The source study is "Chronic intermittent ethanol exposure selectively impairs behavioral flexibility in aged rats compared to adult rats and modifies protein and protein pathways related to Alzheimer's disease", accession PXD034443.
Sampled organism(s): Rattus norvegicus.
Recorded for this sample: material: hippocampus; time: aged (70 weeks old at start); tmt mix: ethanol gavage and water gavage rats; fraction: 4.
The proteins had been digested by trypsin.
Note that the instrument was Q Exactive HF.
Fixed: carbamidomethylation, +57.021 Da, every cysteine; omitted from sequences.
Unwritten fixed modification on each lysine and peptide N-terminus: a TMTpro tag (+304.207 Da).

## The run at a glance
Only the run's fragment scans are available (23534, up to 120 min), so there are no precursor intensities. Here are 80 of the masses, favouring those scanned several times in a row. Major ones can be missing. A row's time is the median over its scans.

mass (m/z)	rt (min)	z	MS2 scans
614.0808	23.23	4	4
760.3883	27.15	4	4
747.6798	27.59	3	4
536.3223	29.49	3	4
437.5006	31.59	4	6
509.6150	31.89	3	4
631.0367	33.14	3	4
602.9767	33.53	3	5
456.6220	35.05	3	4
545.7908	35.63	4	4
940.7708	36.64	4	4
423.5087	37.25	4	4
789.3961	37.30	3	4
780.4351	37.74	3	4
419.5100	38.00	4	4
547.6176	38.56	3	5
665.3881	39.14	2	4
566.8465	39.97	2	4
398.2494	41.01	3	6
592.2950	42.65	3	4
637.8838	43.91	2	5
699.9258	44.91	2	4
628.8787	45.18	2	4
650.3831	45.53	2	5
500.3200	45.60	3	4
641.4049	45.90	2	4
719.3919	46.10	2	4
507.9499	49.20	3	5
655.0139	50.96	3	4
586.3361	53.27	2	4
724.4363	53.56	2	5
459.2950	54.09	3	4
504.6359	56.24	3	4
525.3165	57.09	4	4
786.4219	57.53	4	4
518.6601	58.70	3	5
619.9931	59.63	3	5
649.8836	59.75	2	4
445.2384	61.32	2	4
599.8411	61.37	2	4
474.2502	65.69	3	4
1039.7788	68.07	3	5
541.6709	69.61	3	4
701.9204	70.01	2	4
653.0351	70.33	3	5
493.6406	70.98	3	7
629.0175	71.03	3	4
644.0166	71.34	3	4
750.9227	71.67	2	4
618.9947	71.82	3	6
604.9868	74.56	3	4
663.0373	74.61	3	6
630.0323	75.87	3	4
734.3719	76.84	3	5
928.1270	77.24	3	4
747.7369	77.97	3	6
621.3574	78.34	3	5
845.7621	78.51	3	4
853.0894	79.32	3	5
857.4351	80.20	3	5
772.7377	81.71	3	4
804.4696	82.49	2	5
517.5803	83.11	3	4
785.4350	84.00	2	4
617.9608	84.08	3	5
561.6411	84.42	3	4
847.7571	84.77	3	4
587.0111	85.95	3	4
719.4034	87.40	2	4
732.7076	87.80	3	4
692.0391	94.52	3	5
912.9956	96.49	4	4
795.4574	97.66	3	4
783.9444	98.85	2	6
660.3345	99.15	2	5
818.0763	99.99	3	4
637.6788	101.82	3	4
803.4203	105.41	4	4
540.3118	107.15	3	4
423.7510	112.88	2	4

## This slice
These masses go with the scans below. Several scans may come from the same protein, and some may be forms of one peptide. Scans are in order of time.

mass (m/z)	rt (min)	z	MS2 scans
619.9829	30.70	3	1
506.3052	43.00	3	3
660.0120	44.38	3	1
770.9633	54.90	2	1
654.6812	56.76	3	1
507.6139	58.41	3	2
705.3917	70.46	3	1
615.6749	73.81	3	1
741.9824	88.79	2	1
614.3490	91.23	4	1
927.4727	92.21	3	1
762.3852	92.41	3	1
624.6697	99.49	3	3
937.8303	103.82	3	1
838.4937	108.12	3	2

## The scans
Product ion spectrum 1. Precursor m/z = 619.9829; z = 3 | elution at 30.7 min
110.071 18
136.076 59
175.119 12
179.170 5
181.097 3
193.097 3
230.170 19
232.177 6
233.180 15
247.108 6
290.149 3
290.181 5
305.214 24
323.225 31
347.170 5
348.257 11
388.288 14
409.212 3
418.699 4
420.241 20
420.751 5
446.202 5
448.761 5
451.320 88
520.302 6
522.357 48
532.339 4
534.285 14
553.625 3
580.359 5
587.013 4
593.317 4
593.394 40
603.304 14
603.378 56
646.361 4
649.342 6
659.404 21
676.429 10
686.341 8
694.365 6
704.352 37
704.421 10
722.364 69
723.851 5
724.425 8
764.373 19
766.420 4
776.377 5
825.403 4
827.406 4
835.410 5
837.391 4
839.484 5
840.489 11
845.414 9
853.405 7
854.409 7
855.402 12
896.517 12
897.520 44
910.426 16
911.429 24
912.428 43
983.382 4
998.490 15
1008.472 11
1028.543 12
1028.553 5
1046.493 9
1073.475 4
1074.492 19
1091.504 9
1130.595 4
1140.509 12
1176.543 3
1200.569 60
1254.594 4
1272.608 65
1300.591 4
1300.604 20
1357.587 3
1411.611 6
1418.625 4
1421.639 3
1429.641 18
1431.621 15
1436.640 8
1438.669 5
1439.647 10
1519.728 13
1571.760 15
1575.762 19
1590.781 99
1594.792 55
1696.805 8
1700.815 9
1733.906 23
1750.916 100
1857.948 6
Assigned peaks:
y1	451.320
y2	522.357
b1	420.241
b2	534.285
b4	722.364
b5	853.405
b6	910.426
b3-H2O	603.304
b4-H2O	704.352
a3	593.317
a4	694.365
imm(Y)	136.076
tag ion	305.214
b5 13C	854.409
b6 13C	911.429
Peptide: DNSTMGYMMAK isolated at M+1
Estimated confidence: fairly high

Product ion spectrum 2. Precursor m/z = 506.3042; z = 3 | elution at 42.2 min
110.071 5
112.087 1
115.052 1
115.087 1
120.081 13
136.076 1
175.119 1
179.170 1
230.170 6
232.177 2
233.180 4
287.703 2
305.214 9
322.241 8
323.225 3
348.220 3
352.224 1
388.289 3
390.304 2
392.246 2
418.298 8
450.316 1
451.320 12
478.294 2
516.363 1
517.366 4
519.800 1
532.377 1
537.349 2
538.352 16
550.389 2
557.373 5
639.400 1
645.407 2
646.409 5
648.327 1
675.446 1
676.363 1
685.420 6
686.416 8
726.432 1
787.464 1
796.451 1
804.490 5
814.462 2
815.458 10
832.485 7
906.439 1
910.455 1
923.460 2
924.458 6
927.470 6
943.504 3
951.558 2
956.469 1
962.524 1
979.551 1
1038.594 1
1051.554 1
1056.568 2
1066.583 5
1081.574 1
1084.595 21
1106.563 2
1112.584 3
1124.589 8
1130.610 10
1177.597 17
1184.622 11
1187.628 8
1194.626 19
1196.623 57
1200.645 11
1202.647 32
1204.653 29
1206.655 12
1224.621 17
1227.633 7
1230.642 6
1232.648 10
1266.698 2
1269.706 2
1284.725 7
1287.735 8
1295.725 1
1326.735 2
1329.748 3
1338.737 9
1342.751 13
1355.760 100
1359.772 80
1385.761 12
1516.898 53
Assigned peaks:
y1	451.320
y2	538.352
y3	685.420
y4	814.462
y5	943.504
b1	418.298
b2^2+	287.703
b3^2+	352.224
b4	832.485
b5	979.551
b6	1066.583
y4-H2O	796.451
b2-NH3	557.373
b3-NH3	686.416
b4-NH3	815.458
b5-NH3	962.524
a1	390.304
a3	675.446
a4	804.490
a5	951.558
a6	1038.594
parent	1516.898
imm(R-NH3)	112.087
imm(F)	120.081
tag ion	305.214
Peptide: LREEFSK
Estimated confidence: fairly high

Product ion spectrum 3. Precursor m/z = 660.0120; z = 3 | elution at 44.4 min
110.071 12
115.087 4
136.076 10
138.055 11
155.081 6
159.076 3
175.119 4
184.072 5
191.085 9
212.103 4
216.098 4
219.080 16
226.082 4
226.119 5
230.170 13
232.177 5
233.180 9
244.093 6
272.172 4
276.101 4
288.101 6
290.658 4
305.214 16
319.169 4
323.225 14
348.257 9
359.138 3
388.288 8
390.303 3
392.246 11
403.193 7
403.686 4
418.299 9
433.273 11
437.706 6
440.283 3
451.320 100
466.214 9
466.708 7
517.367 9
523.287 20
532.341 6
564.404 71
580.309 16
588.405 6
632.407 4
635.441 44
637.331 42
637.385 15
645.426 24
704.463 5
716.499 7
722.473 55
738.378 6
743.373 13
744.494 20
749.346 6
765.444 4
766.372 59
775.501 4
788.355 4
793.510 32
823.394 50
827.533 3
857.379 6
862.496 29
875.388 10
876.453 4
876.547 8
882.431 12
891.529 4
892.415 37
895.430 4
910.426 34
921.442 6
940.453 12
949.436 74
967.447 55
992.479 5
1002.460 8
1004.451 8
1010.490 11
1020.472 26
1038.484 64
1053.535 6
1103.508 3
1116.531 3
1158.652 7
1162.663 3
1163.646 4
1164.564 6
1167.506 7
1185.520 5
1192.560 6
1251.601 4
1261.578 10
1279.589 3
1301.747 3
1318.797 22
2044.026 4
Assigned peaks:
y1	451.320
y2	564.404
y3	635.441
y4	722.473
y5	793.510
b1	392.246
b2	523.287
b3	637.331
b4	766.372
b5	823.394
b6	910.426
b7	967.447
b8	1038.484
b9	1185.520
y4-H2O	704.463
y5-H2O	775.501
y6-CH4SO	876.547
b4-NH3	749.346
b6-H2O	892.415
b7-H2O	949.436
b8-H2O	1020.472
b9-H2O	1167.506
b10-CH4SO	1192.560
b11-CH4SO	1279.589
a4	738.378
a6	882.431
a8	1010.490
internal AS	159.076
internal AM[+15.9949]-CO	191.085
internal SGA	216.098
internal AM[+15.9949]	219.080
internal NE-H2O	226.082
internal NE	244.093
internal GAM[+15.9949]	276.101
tag ion	305.214
Peptide: SMNEGSGAM[+15.9949]ASALK
Estimated confidence: high

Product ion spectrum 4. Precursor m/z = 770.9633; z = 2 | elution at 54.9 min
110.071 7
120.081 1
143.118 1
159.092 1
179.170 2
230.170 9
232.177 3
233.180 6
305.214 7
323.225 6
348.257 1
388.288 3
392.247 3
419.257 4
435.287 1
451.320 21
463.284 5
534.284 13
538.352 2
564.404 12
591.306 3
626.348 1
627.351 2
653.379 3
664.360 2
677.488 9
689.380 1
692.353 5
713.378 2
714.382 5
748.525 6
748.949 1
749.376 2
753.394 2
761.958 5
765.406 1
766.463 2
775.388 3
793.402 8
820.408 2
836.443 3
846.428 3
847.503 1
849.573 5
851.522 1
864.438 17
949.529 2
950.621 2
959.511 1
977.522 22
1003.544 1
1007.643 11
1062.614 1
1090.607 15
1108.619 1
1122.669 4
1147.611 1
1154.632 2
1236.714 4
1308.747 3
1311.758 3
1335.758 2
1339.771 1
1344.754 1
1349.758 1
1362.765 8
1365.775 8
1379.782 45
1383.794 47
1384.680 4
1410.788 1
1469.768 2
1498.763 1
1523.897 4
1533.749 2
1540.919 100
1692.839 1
Assigned peaks:
y1	451.320
y2	564.404
y3	677.488
y4	748.525
y5	849.573
y6	950.621
y7	1007.643
y8	1122.669
b1	419.257
b2	534.284
b3	591.306
b4	692.353
b5	793.402
b6	864.438
b7	977.522
b8	1090.607
b5-H2O	775.388
b6-H2O	846.428
b7-H2O	959.511
a4	664.360
a5	765.406
a6	836.443
a7	949.529
a8	1062.614
parent-H2O^2+	761.958
parent	1540.919
tag ion	305.214
Peptide: NDGTTALLK
Estimated confidence: high

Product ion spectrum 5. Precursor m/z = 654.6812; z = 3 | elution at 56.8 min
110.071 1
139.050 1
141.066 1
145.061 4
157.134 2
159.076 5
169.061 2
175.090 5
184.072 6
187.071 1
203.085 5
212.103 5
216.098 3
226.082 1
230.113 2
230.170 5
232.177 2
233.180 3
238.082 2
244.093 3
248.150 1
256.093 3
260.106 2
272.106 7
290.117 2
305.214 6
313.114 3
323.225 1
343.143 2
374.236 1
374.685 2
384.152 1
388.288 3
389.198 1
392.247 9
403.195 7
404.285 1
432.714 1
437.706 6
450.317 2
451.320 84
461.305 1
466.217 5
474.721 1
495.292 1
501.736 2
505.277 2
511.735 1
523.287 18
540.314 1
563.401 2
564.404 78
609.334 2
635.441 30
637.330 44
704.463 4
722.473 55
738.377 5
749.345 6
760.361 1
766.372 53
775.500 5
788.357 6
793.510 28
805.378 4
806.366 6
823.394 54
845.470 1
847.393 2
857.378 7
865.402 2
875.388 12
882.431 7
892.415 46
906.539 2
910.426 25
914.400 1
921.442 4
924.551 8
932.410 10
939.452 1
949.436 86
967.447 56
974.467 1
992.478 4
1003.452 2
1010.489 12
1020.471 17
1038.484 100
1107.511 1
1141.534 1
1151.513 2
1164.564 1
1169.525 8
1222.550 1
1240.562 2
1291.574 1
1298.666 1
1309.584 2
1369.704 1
Against scan 3, the neutral mass is about 15.99 Da lighter. The peaks in common include scan 3's b6, b7, b8, y1, y2, y3, y4 and y5. Moved by the same mass: that scan's b9 to 1169.525.
Assigned peaks:
y1	451.320
y2	564.404
y3	635.441
y4	722.473
y5	793.510
y6	924.551
b1	392.247
b2	523.287
b3	637.330
b4	766.372
b5	823.394
b6	910.426
b7	967.447
b8	1038.484
b9	1169.525
b10	1240.562
y4-H2O	704.463
y5-H2O	775.500
y6-H2O	906.539
b2-H2O	505.277
b4-NH3	749.345
b5-H2O	805.378
b5-NH3	806.366
b6-H2O	892.415
b7-H2O	949.436
b8-H2O	1020.471
b9-H2O	1151.513
b10-H2O	1222.550
b11-H2O	1309.584
a2	495.292
a3	609.334
a4	738.377
a6	882.431
a7	939.452
a8	1010.489
a9	1141.534
internal AS-H2O	141.066
internal GS	145.061
internal AS	159.076
internal EG-H2O	169.061
internal AM-CO	175.090
internal EG	187.071
internal AM	203.085
internal ASA-H2O	212.103
internal SGA	216.098
internal NE-H2O	226.082
internal ASA	230.113
internal NE	244.093
internal GAM	260.106
internal MAS-H2O	272.106
internal MAS	290.117
tag ion	305.214
Peptide: SMNEGSGAMASALK
Estimated confidence: high

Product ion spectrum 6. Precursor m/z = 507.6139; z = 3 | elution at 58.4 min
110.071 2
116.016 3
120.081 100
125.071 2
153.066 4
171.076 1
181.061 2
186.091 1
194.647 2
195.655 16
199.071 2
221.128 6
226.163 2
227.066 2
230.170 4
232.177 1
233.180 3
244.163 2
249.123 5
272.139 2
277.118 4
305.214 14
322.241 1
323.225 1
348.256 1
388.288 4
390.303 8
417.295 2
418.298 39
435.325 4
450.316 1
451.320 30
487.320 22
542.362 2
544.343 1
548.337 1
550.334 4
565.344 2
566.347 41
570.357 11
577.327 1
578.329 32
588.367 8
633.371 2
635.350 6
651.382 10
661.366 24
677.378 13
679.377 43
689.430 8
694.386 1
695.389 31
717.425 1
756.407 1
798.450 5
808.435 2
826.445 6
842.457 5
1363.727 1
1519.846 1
Assigned peaks:
y1	451.320
y1^2+	226.163
y2	566.347
y3	695.389
y4	842.457
b1	418.298
b2	578.329
b3	679.377
b4	826.445
y2-H2O	548.337
y3-H2O	677.378
b3-H2O	661.366
b4-H2O	808.435
a1	390.303
a2	550.334
a3	651.382
a4	798.450
internal TF-CO	221.128
internal TF	249.123
internal FE	277.118
imm(F)	120.081
tag ion	305.214
Peptide: ICTFEDK
Estimated confidence: high

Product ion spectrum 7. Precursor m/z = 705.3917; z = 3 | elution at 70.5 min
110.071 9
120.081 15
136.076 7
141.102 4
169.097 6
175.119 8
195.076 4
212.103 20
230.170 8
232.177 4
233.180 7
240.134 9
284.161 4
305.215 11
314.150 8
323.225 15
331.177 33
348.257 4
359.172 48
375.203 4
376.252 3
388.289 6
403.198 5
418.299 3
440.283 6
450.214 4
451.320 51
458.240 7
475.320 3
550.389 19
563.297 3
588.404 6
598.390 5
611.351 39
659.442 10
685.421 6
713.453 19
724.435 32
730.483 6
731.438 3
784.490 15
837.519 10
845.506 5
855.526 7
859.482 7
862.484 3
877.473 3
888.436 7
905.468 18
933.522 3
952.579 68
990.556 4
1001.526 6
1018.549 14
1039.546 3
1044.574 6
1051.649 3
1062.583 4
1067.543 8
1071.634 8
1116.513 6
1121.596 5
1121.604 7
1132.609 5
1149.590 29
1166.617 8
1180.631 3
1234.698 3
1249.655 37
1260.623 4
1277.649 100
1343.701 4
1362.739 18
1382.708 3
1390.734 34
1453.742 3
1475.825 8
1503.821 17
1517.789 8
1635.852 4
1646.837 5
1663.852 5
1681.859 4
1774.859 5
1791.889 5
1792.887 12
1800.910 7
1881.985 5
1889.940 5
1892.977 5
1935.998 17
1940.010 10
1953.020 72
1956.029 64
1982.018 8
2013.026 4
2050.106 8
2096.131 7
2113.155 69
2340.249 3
Assigned peaks:
y1	451.320
y2	611.351
y3	724.435
y4	837.519
b5	905.468
b6	1018.549
b7	1149.590
b8	1277.649
b9	1390.734
b10	1503.821
b11	1663.852
b5-NH3	888.436
b6-NH3	1001.526
b8-NH3	1260.623
a5	877.473
a6	990.556
a7	1121.596
a8	1249.655
a9	1362.739
a10	1475.825
a11	1635.852
tag ion	305.215
Peptide: ERGEELMQILCK
Estimated confidence: fairly high

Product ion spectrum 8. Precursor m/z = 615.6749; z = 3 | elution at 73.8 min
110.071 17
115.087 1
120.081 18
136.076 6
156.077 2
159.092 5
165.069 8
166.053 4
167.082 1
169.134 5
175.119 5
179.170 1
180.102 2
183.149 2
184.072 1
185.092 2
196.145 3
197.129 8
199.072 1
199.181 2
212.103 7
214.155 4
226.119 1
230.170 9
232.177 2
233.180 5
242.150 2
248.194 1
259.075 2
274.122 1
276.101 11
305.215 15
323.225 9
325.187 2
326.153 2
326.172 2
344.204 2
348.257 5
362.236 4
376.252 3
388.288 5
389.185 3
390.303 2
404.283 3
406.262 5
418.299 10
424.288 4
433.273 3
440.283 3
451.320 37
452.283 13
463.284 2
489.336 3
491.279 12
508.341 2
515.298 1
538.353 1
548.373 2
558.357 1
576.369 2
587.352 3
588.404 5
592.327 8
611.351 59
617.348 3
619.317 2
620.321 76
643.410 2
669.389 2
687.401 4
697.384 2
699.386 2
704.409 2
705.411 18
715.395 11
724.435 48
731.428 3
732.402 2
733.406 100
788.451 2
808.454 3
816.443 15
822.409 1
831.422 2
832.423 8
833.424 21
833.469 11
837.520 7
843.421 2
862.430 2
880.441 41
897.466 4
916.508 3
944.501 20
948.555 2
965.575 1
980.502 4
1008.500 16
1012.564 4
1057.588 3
Relative to scan 7, this peptide measures about 269.15 Da lighter. Shared peaks include that scan's y1, y2, y3 and y4. Shifted by that mass: that scan's b7 to 880.441 (b5 here), b8 to 1008.500 (b6 here).
Assigned peaks:
y1	451.320
y2	611.351
y3	724.435
y4	837.520
y5	965.575
b1	362.236
b2	491.279
b3	620.321
b4	733.406
b5	880.441
b6	1008.500
y5-NH3	948.555
b4-H2O	715.395
b5-CH4SO	816.443
b5-H2O	862.430
b6-CH4SO	944.501
b7-CH4SO	1057.588
a2	463.284
a3	592.327
a4	705.411
a6	980.502
internal QI-CO	214.155
internal QI	242.150
internal LC	274.122
internal M[+15.9949]Q	276.101
internal LM[+15.9949]Q	389.185
tag ion	305.215
Peptide: GEELM[+15.9949]QILCK
Estimated confidence: high

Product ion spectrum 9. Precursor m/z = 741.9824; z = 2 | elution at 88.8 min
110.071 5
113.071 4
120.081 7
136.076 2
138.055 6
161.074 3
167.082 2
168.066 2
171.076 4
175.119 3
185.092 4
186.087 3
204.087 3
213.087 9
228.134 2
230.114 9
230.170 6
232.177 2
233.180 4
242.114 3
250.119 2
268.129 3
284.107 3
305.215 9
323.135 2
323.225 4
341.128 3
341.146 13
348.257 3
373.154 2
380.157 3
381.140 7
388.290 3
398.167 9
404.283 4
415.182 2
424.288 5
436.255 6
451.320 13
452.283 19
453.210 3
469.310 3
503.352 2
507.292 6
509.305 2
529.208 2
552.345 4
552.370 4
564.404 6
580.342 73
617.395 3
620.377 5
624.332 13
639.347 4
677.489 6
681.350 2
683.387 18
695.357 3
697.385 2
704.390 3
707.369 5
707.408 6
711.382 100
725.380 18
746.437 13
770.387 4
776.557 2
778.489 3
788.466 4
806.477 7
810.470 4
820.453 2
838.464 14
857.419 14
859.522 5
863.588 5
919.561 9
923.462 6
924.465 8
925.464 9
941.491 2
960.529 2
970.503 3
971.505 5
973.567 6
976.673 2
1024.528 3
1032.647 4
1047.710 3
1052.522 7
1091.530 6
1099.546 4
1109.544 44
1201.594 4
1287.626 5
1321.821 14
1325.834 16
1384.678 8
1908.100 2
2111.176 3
Assigned peaks:
y1	451.320
y2	564.404
y3	677.489
y4	776.557
y5	863.588
y6	976.673
y7	1047.710
b1	436.255
b2	507.292
b3	620.377
b4	707.408
b5	806.477
b6	919.561
b7	1032.647
b5-H2O	788.466
tag ion	305.215
Peptide: MALSVLLK
Estimated confidence: fairly high

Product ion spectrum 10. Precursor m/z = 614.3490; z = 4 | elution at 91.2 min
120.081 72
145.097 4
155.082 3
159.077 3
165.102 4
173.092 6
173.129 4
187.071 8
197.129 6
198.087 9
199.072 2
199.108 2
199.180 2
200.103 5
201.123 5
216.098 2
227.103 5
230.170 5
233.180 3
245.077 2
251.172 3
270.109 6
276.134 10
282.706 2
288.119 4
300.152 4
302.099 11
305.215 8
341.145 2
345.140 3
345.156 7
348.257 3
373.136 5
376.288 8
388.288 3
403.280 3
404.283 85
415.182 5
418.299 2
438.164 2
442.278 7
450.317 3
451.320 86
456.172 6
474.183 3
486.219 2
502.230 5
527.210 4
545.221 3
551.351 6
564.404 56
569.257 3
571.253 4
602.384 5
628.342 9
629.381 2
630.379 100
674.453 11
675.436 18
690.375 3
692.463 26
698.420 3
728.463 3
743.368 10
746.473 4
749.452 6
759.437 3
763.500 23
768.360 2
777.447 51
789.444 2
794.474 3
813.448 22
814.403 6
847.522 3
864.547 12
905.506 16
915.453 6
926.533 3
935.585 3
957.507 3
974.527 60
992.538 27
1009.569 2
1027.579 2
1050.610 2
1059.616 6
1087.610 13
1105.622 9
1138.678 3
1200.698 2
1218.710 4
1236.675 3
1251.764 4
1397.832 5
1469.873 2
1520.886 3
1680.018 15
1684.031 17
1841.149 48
Assigned peaks:
y1	451.320
y2	564.404
y2^2+	282.706
y3	692.463
y4	763.500
y5	864.547
y6	935.585
y7	1050.610
y9	1236.675
b1	404.283
b3	630.379
b4	777.447
b5	905.506
b6	992.538
b7	1105.622
b8	1218.710
y3-H2O	674.453
y3-NH3	675.436
y4-NH3	746.473
y5-NH3	847.522
b4-H2O	759.437
b6-H2O	974.527
b7-H2O	1087.610
b8-H2O	1200.698
a1	376.288
a3	602.384
a4	749.452
internal AT-CO	145.097
internal AT-H2O	155.082
internal GE-CO	159.077
internal AT	173.092
internal SL-CO	173.129
internal GE	187.071
internal QS-H2O	198.087
internal PE-CO	199.108
internal AQ	200.103
internal SL	201.123
internal QS	216.098
internal PE	227.103
internal ED	245.077
internal DAT-H2O	270.109
internal FQ	276.134
internal DAT	288.119
internal GED	302.099
internal GEDA	373.136
internal IGED	415.182
internal PEFQ	502.230
imm(F)	120.081
tag ion	305.215
Peptide: VPEFQSLIGEDATAQLK
Estimated confidence: high

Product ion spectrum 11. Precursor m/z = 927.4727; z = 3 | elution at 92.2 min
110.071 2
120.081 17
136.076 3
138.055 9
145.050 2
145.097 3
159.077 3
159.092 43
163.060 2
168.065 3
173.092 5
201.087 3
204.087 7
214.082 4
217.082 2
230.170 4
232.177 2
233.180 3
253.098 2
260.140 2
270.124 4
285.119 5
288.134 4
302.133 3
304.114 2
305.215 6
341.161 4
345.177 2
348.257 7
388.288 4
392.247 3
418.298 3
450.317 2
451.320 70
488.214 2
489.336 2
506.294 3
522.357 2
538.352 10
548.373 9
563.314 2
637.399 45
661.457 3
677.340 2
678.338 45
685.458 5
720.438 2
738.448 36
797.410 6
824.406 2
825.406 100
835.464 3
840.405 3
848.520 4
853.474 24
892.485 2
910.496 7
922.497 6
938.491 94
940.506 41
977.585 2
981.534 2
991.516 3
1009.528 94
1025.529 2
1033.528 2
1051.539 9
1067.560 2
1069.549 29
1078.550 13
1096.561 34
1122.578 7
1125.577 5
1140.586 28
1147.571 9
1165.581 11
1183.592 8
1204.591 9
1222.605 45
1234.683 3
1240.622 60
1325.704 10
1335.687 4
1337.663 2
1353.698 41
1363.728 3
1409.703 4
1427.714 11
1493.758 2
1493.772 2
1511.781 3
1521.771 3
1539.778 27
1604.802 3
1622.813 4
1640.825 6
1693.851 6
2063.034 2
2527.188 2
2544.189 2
Assigned peaks:
y1	451.320
y2	637.399
y3	738.448
y4	853.474
y5	940.506
y6	1069.549
y7	1140.586
y9	1427.714
b1	392.247
b2	506.294
b3	563.314
b4	678.338
b5	825.406
b6	938.491
b7	1009.528
b8	1096.561
b9	1183.592
b10	1240.622
b11	1353.698
b12	1539.778
b13	1640.825
y3-H2O	720.438
y4-H2O	835.464
y5-H2O	922.497
y6-H2O	1051.539
y7-H2O	1122.578
y9-H2O	1409.703
b7-H2O	991.516
b8-H2O	1078.550
b9-H2O	1165.581
b10-H2O	1222.605
b11-H2O	1335.687
b12-H2O	1521.771
b13-H2O	1622.813
b14-H2O	1693.851
a5	797.410
a6	910.496
a7	981.534
a11	1325.704
a12	1511.781
internal TA-CO	145.097
internal AS	159.077
internal TA	173.092
internal AE	201.087
internal ES	217.082
internal WT-CO	260.140
internal WT-H2O	270.124
internal WT	288.134
internal TAE	302.133
internal SDT	304.114
internal SSGL	345.177
internal WTAE	488.214
imm(F)	120.081
imm(W)	159.092
tag ion	305.215
Peptide: SNGDFLASSGLWTAESDTWK
Estimated confidence: high

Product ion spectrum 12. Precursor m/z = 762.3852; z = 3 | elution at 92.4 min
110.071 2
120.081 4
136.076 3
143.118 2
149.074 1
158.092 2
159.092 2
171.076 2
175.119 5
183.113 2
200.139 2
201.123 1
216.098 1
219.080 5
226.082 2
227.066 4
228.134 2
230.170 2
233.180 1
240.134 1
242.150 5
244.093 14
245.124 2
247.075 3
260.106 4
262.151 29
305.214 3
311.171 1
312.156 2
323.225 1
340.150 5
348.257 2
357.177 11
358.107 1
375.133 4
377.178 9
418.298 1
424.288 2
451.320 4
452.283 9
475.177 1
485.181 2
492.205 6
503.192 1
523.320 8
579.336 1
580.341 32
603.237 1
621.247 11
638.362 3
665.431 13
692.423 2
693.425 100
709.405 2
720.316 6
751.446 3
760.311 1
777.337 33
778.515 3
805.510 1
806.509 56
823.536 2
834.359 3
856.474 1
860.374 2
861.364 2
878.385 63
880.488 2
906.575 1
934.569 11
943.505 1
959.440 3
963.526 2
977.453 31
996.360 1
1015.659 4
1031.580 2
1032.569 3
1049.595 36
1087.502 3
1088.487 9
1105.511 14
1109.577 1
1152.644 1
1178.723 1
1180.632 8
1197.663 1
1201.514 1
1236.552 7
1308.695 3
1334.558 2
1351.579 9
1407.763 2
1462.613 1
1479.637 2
Assigned peaks:
y1	175.119
y2	262.151
y3	377.178
y4	492.205
y5	621.247
y6	720.316
y7	777.337
y8	878.385
y9	977.453
y10	1105.511
y11	1236.552
y12	1351.579
y13	1479.637
b1	452.283
b2	523.320
b3	580.341
b4	693.425
b5	806.509
b6	934.569
b7	1049.595
b8	1180.632
b9	1308.695
b10	1407.763
y1-NH3	158.092
y2-NH3	245.124
y4-NH3	475.177
y5-H2O	603.237
y7-NH3	760.311
y8-H2O	860.374
y8-NH3	861.364
y9-H2O	959.440
y10-H2O	1087.502
y10-NH3	1088.487
y12-NH3	1334.558
y13-NH3	1462.613
b7-H2O	1031.580
b7-NH3	1032.569
a1	424.288
a4	665.431
a5	778.515
a6	906.575
a8	1152.644
internal VT-H2O	183.113
internal QV-CO	200.139
internal VT	201.123
internal QD-CO	216.098
internal DM-CO	219.080
internal QV	228.134
internal LQ	242.150
internal QD	244.093
internal DM	247.075
internal MQ	260.106
internal LQD	357.177
internal QDM	375.133
internal QDMQ	503.192
imm(F)	120.081
tag ion	305.214
Peptide: FAGLLQDMQVTGVEDDSR
Estimated confidence: high

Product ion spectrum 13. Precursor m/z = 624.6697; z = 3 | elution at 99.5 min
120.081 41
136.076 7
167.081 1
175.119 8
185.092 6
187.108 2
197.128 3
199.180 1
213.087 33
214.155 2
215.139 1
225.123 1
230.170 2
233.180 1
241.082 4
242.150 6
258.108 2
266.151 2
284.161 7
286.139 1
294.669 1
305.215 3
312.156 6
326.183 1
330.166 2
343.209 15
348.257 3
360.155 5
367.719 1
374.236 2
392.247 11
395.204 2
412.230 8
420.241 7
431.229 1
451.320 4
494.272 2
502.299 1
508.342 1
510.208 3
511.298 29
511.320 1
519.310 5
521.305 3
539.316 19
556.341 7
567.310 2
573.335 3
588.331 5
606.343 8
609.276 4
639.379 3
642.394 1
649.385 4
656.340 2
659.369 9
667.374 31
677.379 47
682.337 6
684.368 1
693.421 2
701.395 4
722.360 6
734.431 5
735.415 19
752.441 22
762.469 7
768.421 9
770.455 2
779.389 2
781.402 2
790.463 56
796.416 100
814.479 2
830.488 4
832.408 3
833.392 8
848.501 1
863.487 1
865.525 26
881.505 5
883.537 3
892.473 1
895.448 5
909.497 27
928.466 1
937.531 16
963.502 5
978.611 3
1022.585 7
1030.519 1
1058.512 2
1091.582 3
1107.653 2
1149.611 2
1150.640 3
Assigned peaks:
y1	175.119
y3	343.209
y4	510.208
y5	609.276
y6	722.360
y8	963.502
b1	392.247
b2	539.316
b3	667.374
b4	796.416
b5	909.497
b6	1022.585
b7	1150.640
y3-NH3	326.183
y4-H3PO4	412.230
y5-H3PO4	511.298
y7-H3PO4	752.441
y7-H2O	832.408
y7-NH3	833.392
y8-H3PO4	865.525
y9-H3PO4	978.611
y10-H3PO4	1107.653
b2-H2O	521.305
b4-NH3	779.389
b5-NH3	892.473
a2	511.320
a3	639.379
a4	768.421
a5	881.505
internal LQ-CO	214.155
internal LQ	242.150
internal QE	258.108
imm(F)	120.081
tag ion	305.215
Peptide: SFQEILQIVS[+79.9663]PAR
Estimated confidence: high

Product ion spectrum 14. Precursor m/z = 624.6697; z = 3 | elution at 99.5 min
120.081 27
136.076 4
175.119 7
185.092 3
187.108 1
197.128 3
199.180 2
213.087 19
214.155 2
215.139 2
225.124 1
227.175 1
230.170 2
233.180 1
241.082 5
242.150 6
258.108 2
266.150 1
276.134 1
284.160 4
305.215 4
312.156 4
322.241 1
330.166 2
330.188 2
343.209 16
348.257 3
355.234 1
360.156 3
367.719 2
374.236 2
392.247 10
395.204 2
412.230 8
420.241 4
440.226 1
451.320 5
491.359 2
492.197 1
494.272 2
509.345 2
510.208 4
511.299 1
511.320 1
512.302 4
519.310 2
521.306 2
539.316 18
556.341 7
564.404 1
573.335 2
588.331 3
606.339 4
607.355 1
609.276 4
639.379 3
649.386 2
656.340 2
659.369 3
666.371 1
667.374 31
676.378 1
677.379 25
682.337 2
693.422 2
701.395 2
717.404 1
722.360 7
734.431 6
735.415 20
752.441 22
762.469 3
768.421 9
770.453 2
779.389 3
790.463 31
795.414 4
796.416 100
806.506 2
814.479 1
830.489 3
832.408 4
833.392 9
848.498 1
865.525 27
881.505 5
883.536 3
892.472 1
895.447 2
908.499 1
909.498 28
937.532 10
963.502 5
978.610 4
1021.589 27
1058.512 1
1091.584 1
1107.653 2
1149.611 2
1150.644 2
Same precursor as scan 13 and at about the same time. Shared peaks include scan 13's b5, b7, y1, y3, y4, y5, y6 and y8.
Assigned peaks:
y1	175.119
y3	343.209
y4	510.208
y5	609.276
y6	722.360
y8	963.502
b1	392.247
b2	539.316
b3	667.374
b4	796.416
b5	909.498
b7	1150.644
y4-H3PO4	412.230
y4-H2O	492.197
y5-H3PO4	511.299
y7-H3PO4	752.441
y7-H2O	832.408
y7-NH3	833.392
y8-H3PO4	865.525
y9-H3PO4	978.610
y10-H3PO4	1107.653
b2-H2O	521.306
b4-NH3	779.389
b5-NH3	892.472
a2	511.320
a3	639.379
a4	768.421
a5	881.505
internal IL-CO	199.180
internal LQ-CO	214.155
internal IL	227.175
internal LQ	242.150
internal QE	258.108
internal FQ	276.134
internal ILQ	355.234
imm(F)	120.081
tag ion	305.215
Peptide: SFQEILQIVS[+79.9663]PAR
Estimated confidence: high

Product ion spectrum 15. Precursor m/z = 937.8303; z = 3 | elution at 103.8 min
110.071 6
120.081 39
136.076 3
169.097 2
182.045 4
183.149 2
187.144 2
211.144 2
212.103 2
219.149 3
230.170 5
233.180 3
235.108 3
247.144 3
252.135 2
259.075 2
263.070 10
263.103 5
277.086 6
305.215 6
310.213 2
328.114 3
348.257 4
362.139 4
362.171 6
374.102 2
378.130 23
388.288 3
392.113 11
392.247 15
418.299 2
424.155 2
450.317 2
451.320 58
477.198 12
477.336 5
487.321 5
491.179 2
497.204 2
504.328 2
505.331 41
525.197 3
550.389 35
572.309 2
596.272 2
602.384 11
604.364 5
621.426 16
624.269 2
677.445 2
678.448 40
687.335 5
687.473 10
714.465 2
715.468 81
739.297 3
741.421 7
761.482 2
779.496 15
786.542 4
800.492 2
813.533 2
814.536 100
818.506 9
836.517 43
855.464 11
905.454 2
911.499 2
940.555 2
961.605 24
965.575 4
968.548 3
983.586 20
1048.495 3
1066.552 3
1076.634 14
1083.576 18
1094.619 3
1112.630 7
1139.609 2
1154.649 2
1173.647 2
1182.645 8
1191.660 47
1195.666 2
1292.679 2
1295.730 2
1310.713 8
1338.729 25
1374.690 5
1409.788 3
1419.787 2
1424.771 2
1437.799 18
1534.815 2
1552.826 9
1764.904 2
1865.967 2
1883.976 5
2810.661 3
Assigned peaks:
y1	451.320
y2	550.389
y3	621.426
y4	678.448
y5	779.496
y6	836.517
y7	983.586
y8	1112.630
y10	1374.690
b1	392.247
b2	505.331
b3	602.384
b4	715.468
b5	814.536
b6	961.605
b7	1076.634
b8	1191.660
b9	1338.729
b10	1437.799
b11	1552.826
y5-H2O	761.482
y6-H2O	818.506
y7-H2O	965.575
y8-H2O	1094.619
y9-CH4SO	1195.666
b2-H2O	487.321
b8-H2O	1173.647
b10-H2O	1419.787
b11-H2O	1534.815
b13-CH4SO	1764.904
a2	477.336
a4	687.473
a5	786.542
internal LP-CO	183.149
internal LP	211.144
internal VF-CO	219.149
internal FD-CO	235.108
internal VF	247.144
internal M[+15.9949]E-H2O	259.075
internal DM[+15.9949]	263.070
internal FD	263.103
internal M[+15.9949]E	277.086
internal PIV	310.213
internal VDM[+15.9949]	362.139
internal VFD	362.171
internal DM[+15.9949]E-H2O	374.102
internal FDD	378.130
internal DM[+15.9949]E	392.113
internal M[+15.9949]EF	424.155
internal VFDD	477.198
internal VDM[+15.9949]E	491.179
internal FDDF	525.197
internal PIVFD	572.309
internal PIVFDD	687.335
imm(F)	120.081
tag ion	305.215
Peptide: SLPIVFDDFVDM[+15.9949]EFGTGAVK
Estimated confidence: high

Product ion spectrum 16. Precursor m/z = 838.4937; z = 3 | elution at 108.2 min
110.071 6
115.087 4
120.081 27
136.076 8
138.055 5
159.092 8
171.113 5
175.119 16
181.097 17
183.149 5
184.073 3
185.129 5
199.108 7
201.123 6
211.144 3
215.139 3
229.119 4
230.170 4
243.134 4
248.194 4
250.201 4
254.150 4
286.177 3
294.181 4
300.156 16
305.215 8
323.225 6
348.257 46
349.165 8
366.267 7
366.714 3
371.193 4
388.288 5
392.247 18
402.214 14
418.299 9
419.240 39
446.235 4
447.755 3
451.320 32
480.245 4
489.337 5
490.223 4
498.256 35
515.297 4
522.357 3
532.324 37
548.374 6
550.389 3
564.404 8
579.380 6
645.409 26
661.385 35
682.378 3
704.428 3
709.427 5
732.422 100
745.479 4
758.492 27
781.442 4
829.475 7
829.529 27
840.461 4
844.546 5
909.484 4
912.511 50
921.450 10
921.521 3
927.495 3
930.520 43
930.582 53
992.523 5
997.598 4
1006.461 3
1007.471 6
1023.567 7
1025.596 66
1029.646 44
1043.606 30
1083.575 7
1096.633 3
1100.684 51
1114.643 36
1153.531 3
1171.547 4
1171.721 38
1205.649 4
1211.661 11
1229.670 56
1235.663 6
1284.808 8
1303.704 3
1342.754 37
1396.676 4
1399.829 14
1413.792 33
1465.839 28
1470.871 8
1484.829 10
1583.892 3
Assigned peaks:
y1	175.119
y3	419.240
y4	532.324
y5	645.409
y6	758.492
y7	829.529
y8	930.582
y9	1029.646
y10	1100.684
y11	1171.721
y12	1284.808
y13	1399.829
y14	1470.871
b1	418.299
b2	489.337
b4	661.385
b5	732.422
b6	829.475
b7	930.520
b8	1043.606
b9	1114.643
b10	1229.670
b11	1342.754
b12	1413.792
b13	1484.829
b14	1583.892
y3-NH3	402.214
y4-NH3	515.297
b7-H2O	912.511
b8-H2O	1025.596
b9-H2O	1096.633
b10-H2O	1211.661
a5	704.428
internal AV	171.113
internal PT-H2O	181.097
internal LP-CO	183.149
internal LA	185.129
internal PT	199.108
internal VT	201.123
internal LP	211.144
internal TL	215.139
internal DL	229.119
internal TLA	286.177
internal LAD	300.156
internal ADLA	371.193
internal PTLAD	498.256
imm(F)	120.081
tag ion	305.215
Peptide: LAGDAPTLADLAAVTALLLPFR
Estimated confidence: high

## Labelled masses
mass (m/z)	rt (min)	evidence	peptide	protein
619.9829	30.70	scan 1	DNSTMGYMMAK isolated at M+1	Hsp90ab1
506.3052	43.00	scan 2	LREEFSK	Mon2
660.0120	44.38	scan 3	SMNEGSGAM[+15.9949]ASALK	Mpi
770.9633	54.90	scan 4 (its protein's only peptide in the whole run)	NDGTTALLK	Ankrd29 (rests on one peptide)
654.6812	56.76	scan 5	SMNEGSGAMASALK	Mpi
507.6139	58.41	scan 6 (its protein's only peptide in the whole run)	ICTFEDK	Epm2aip1 (rests on one peptide)
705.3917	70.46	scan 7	ERGEELMQILCK	Cd34
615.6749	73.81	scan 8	GEELM[+15.9949]QILCK	Cd34
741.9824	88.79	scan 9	MALSVLLK	Mon2
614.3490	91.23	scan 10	VPEFQSLIGEDATAQLK	Mpi
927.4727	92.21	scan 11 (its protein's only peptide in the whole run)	SNGDFLASSGLWTAESDTWK	Evi2a (rests on one peptide)
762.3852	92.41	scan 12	FAGLLQDMQVTGVEDDSR	Clec16a
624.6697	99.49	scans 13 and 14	SFQEILQIVS[+79.9663]PAR	Mon2
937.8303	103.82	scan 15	SLPIVFDDFVDM[+15.9949]EFGTGAVK	Vars1
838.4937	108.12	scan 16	LAGDAPTLADLAAVTALLLPFR	Vars1

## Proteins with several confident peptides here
- Scans 2, 9, 13 and 14: 3 peptides of Protein MON2 homolog (Mon2, D3ZCG3). These scans cover residues 1166-1178, 1572-1578 and 1604-1611 of its 1715 residues.
- Scans 3, 5 and 10: 2 peptides of Mannose-6-phosphate isomerase (Mpi, Q68FX1). These scans cover residues 164-180 and 182-195 of its 423 residues.
- Scans 7 and 8: 2 peptides of CD34 antigen (Predicted) (Cd34, A0A0G2K983). These scans cover residues 206-217 of its 386 residues.
- Scans 15 and 16: 2 peptides of Valine--tRNA ligase (Vars1, Q04462). These scans cover residues 152-173 and 572-591 of its 1264 residues.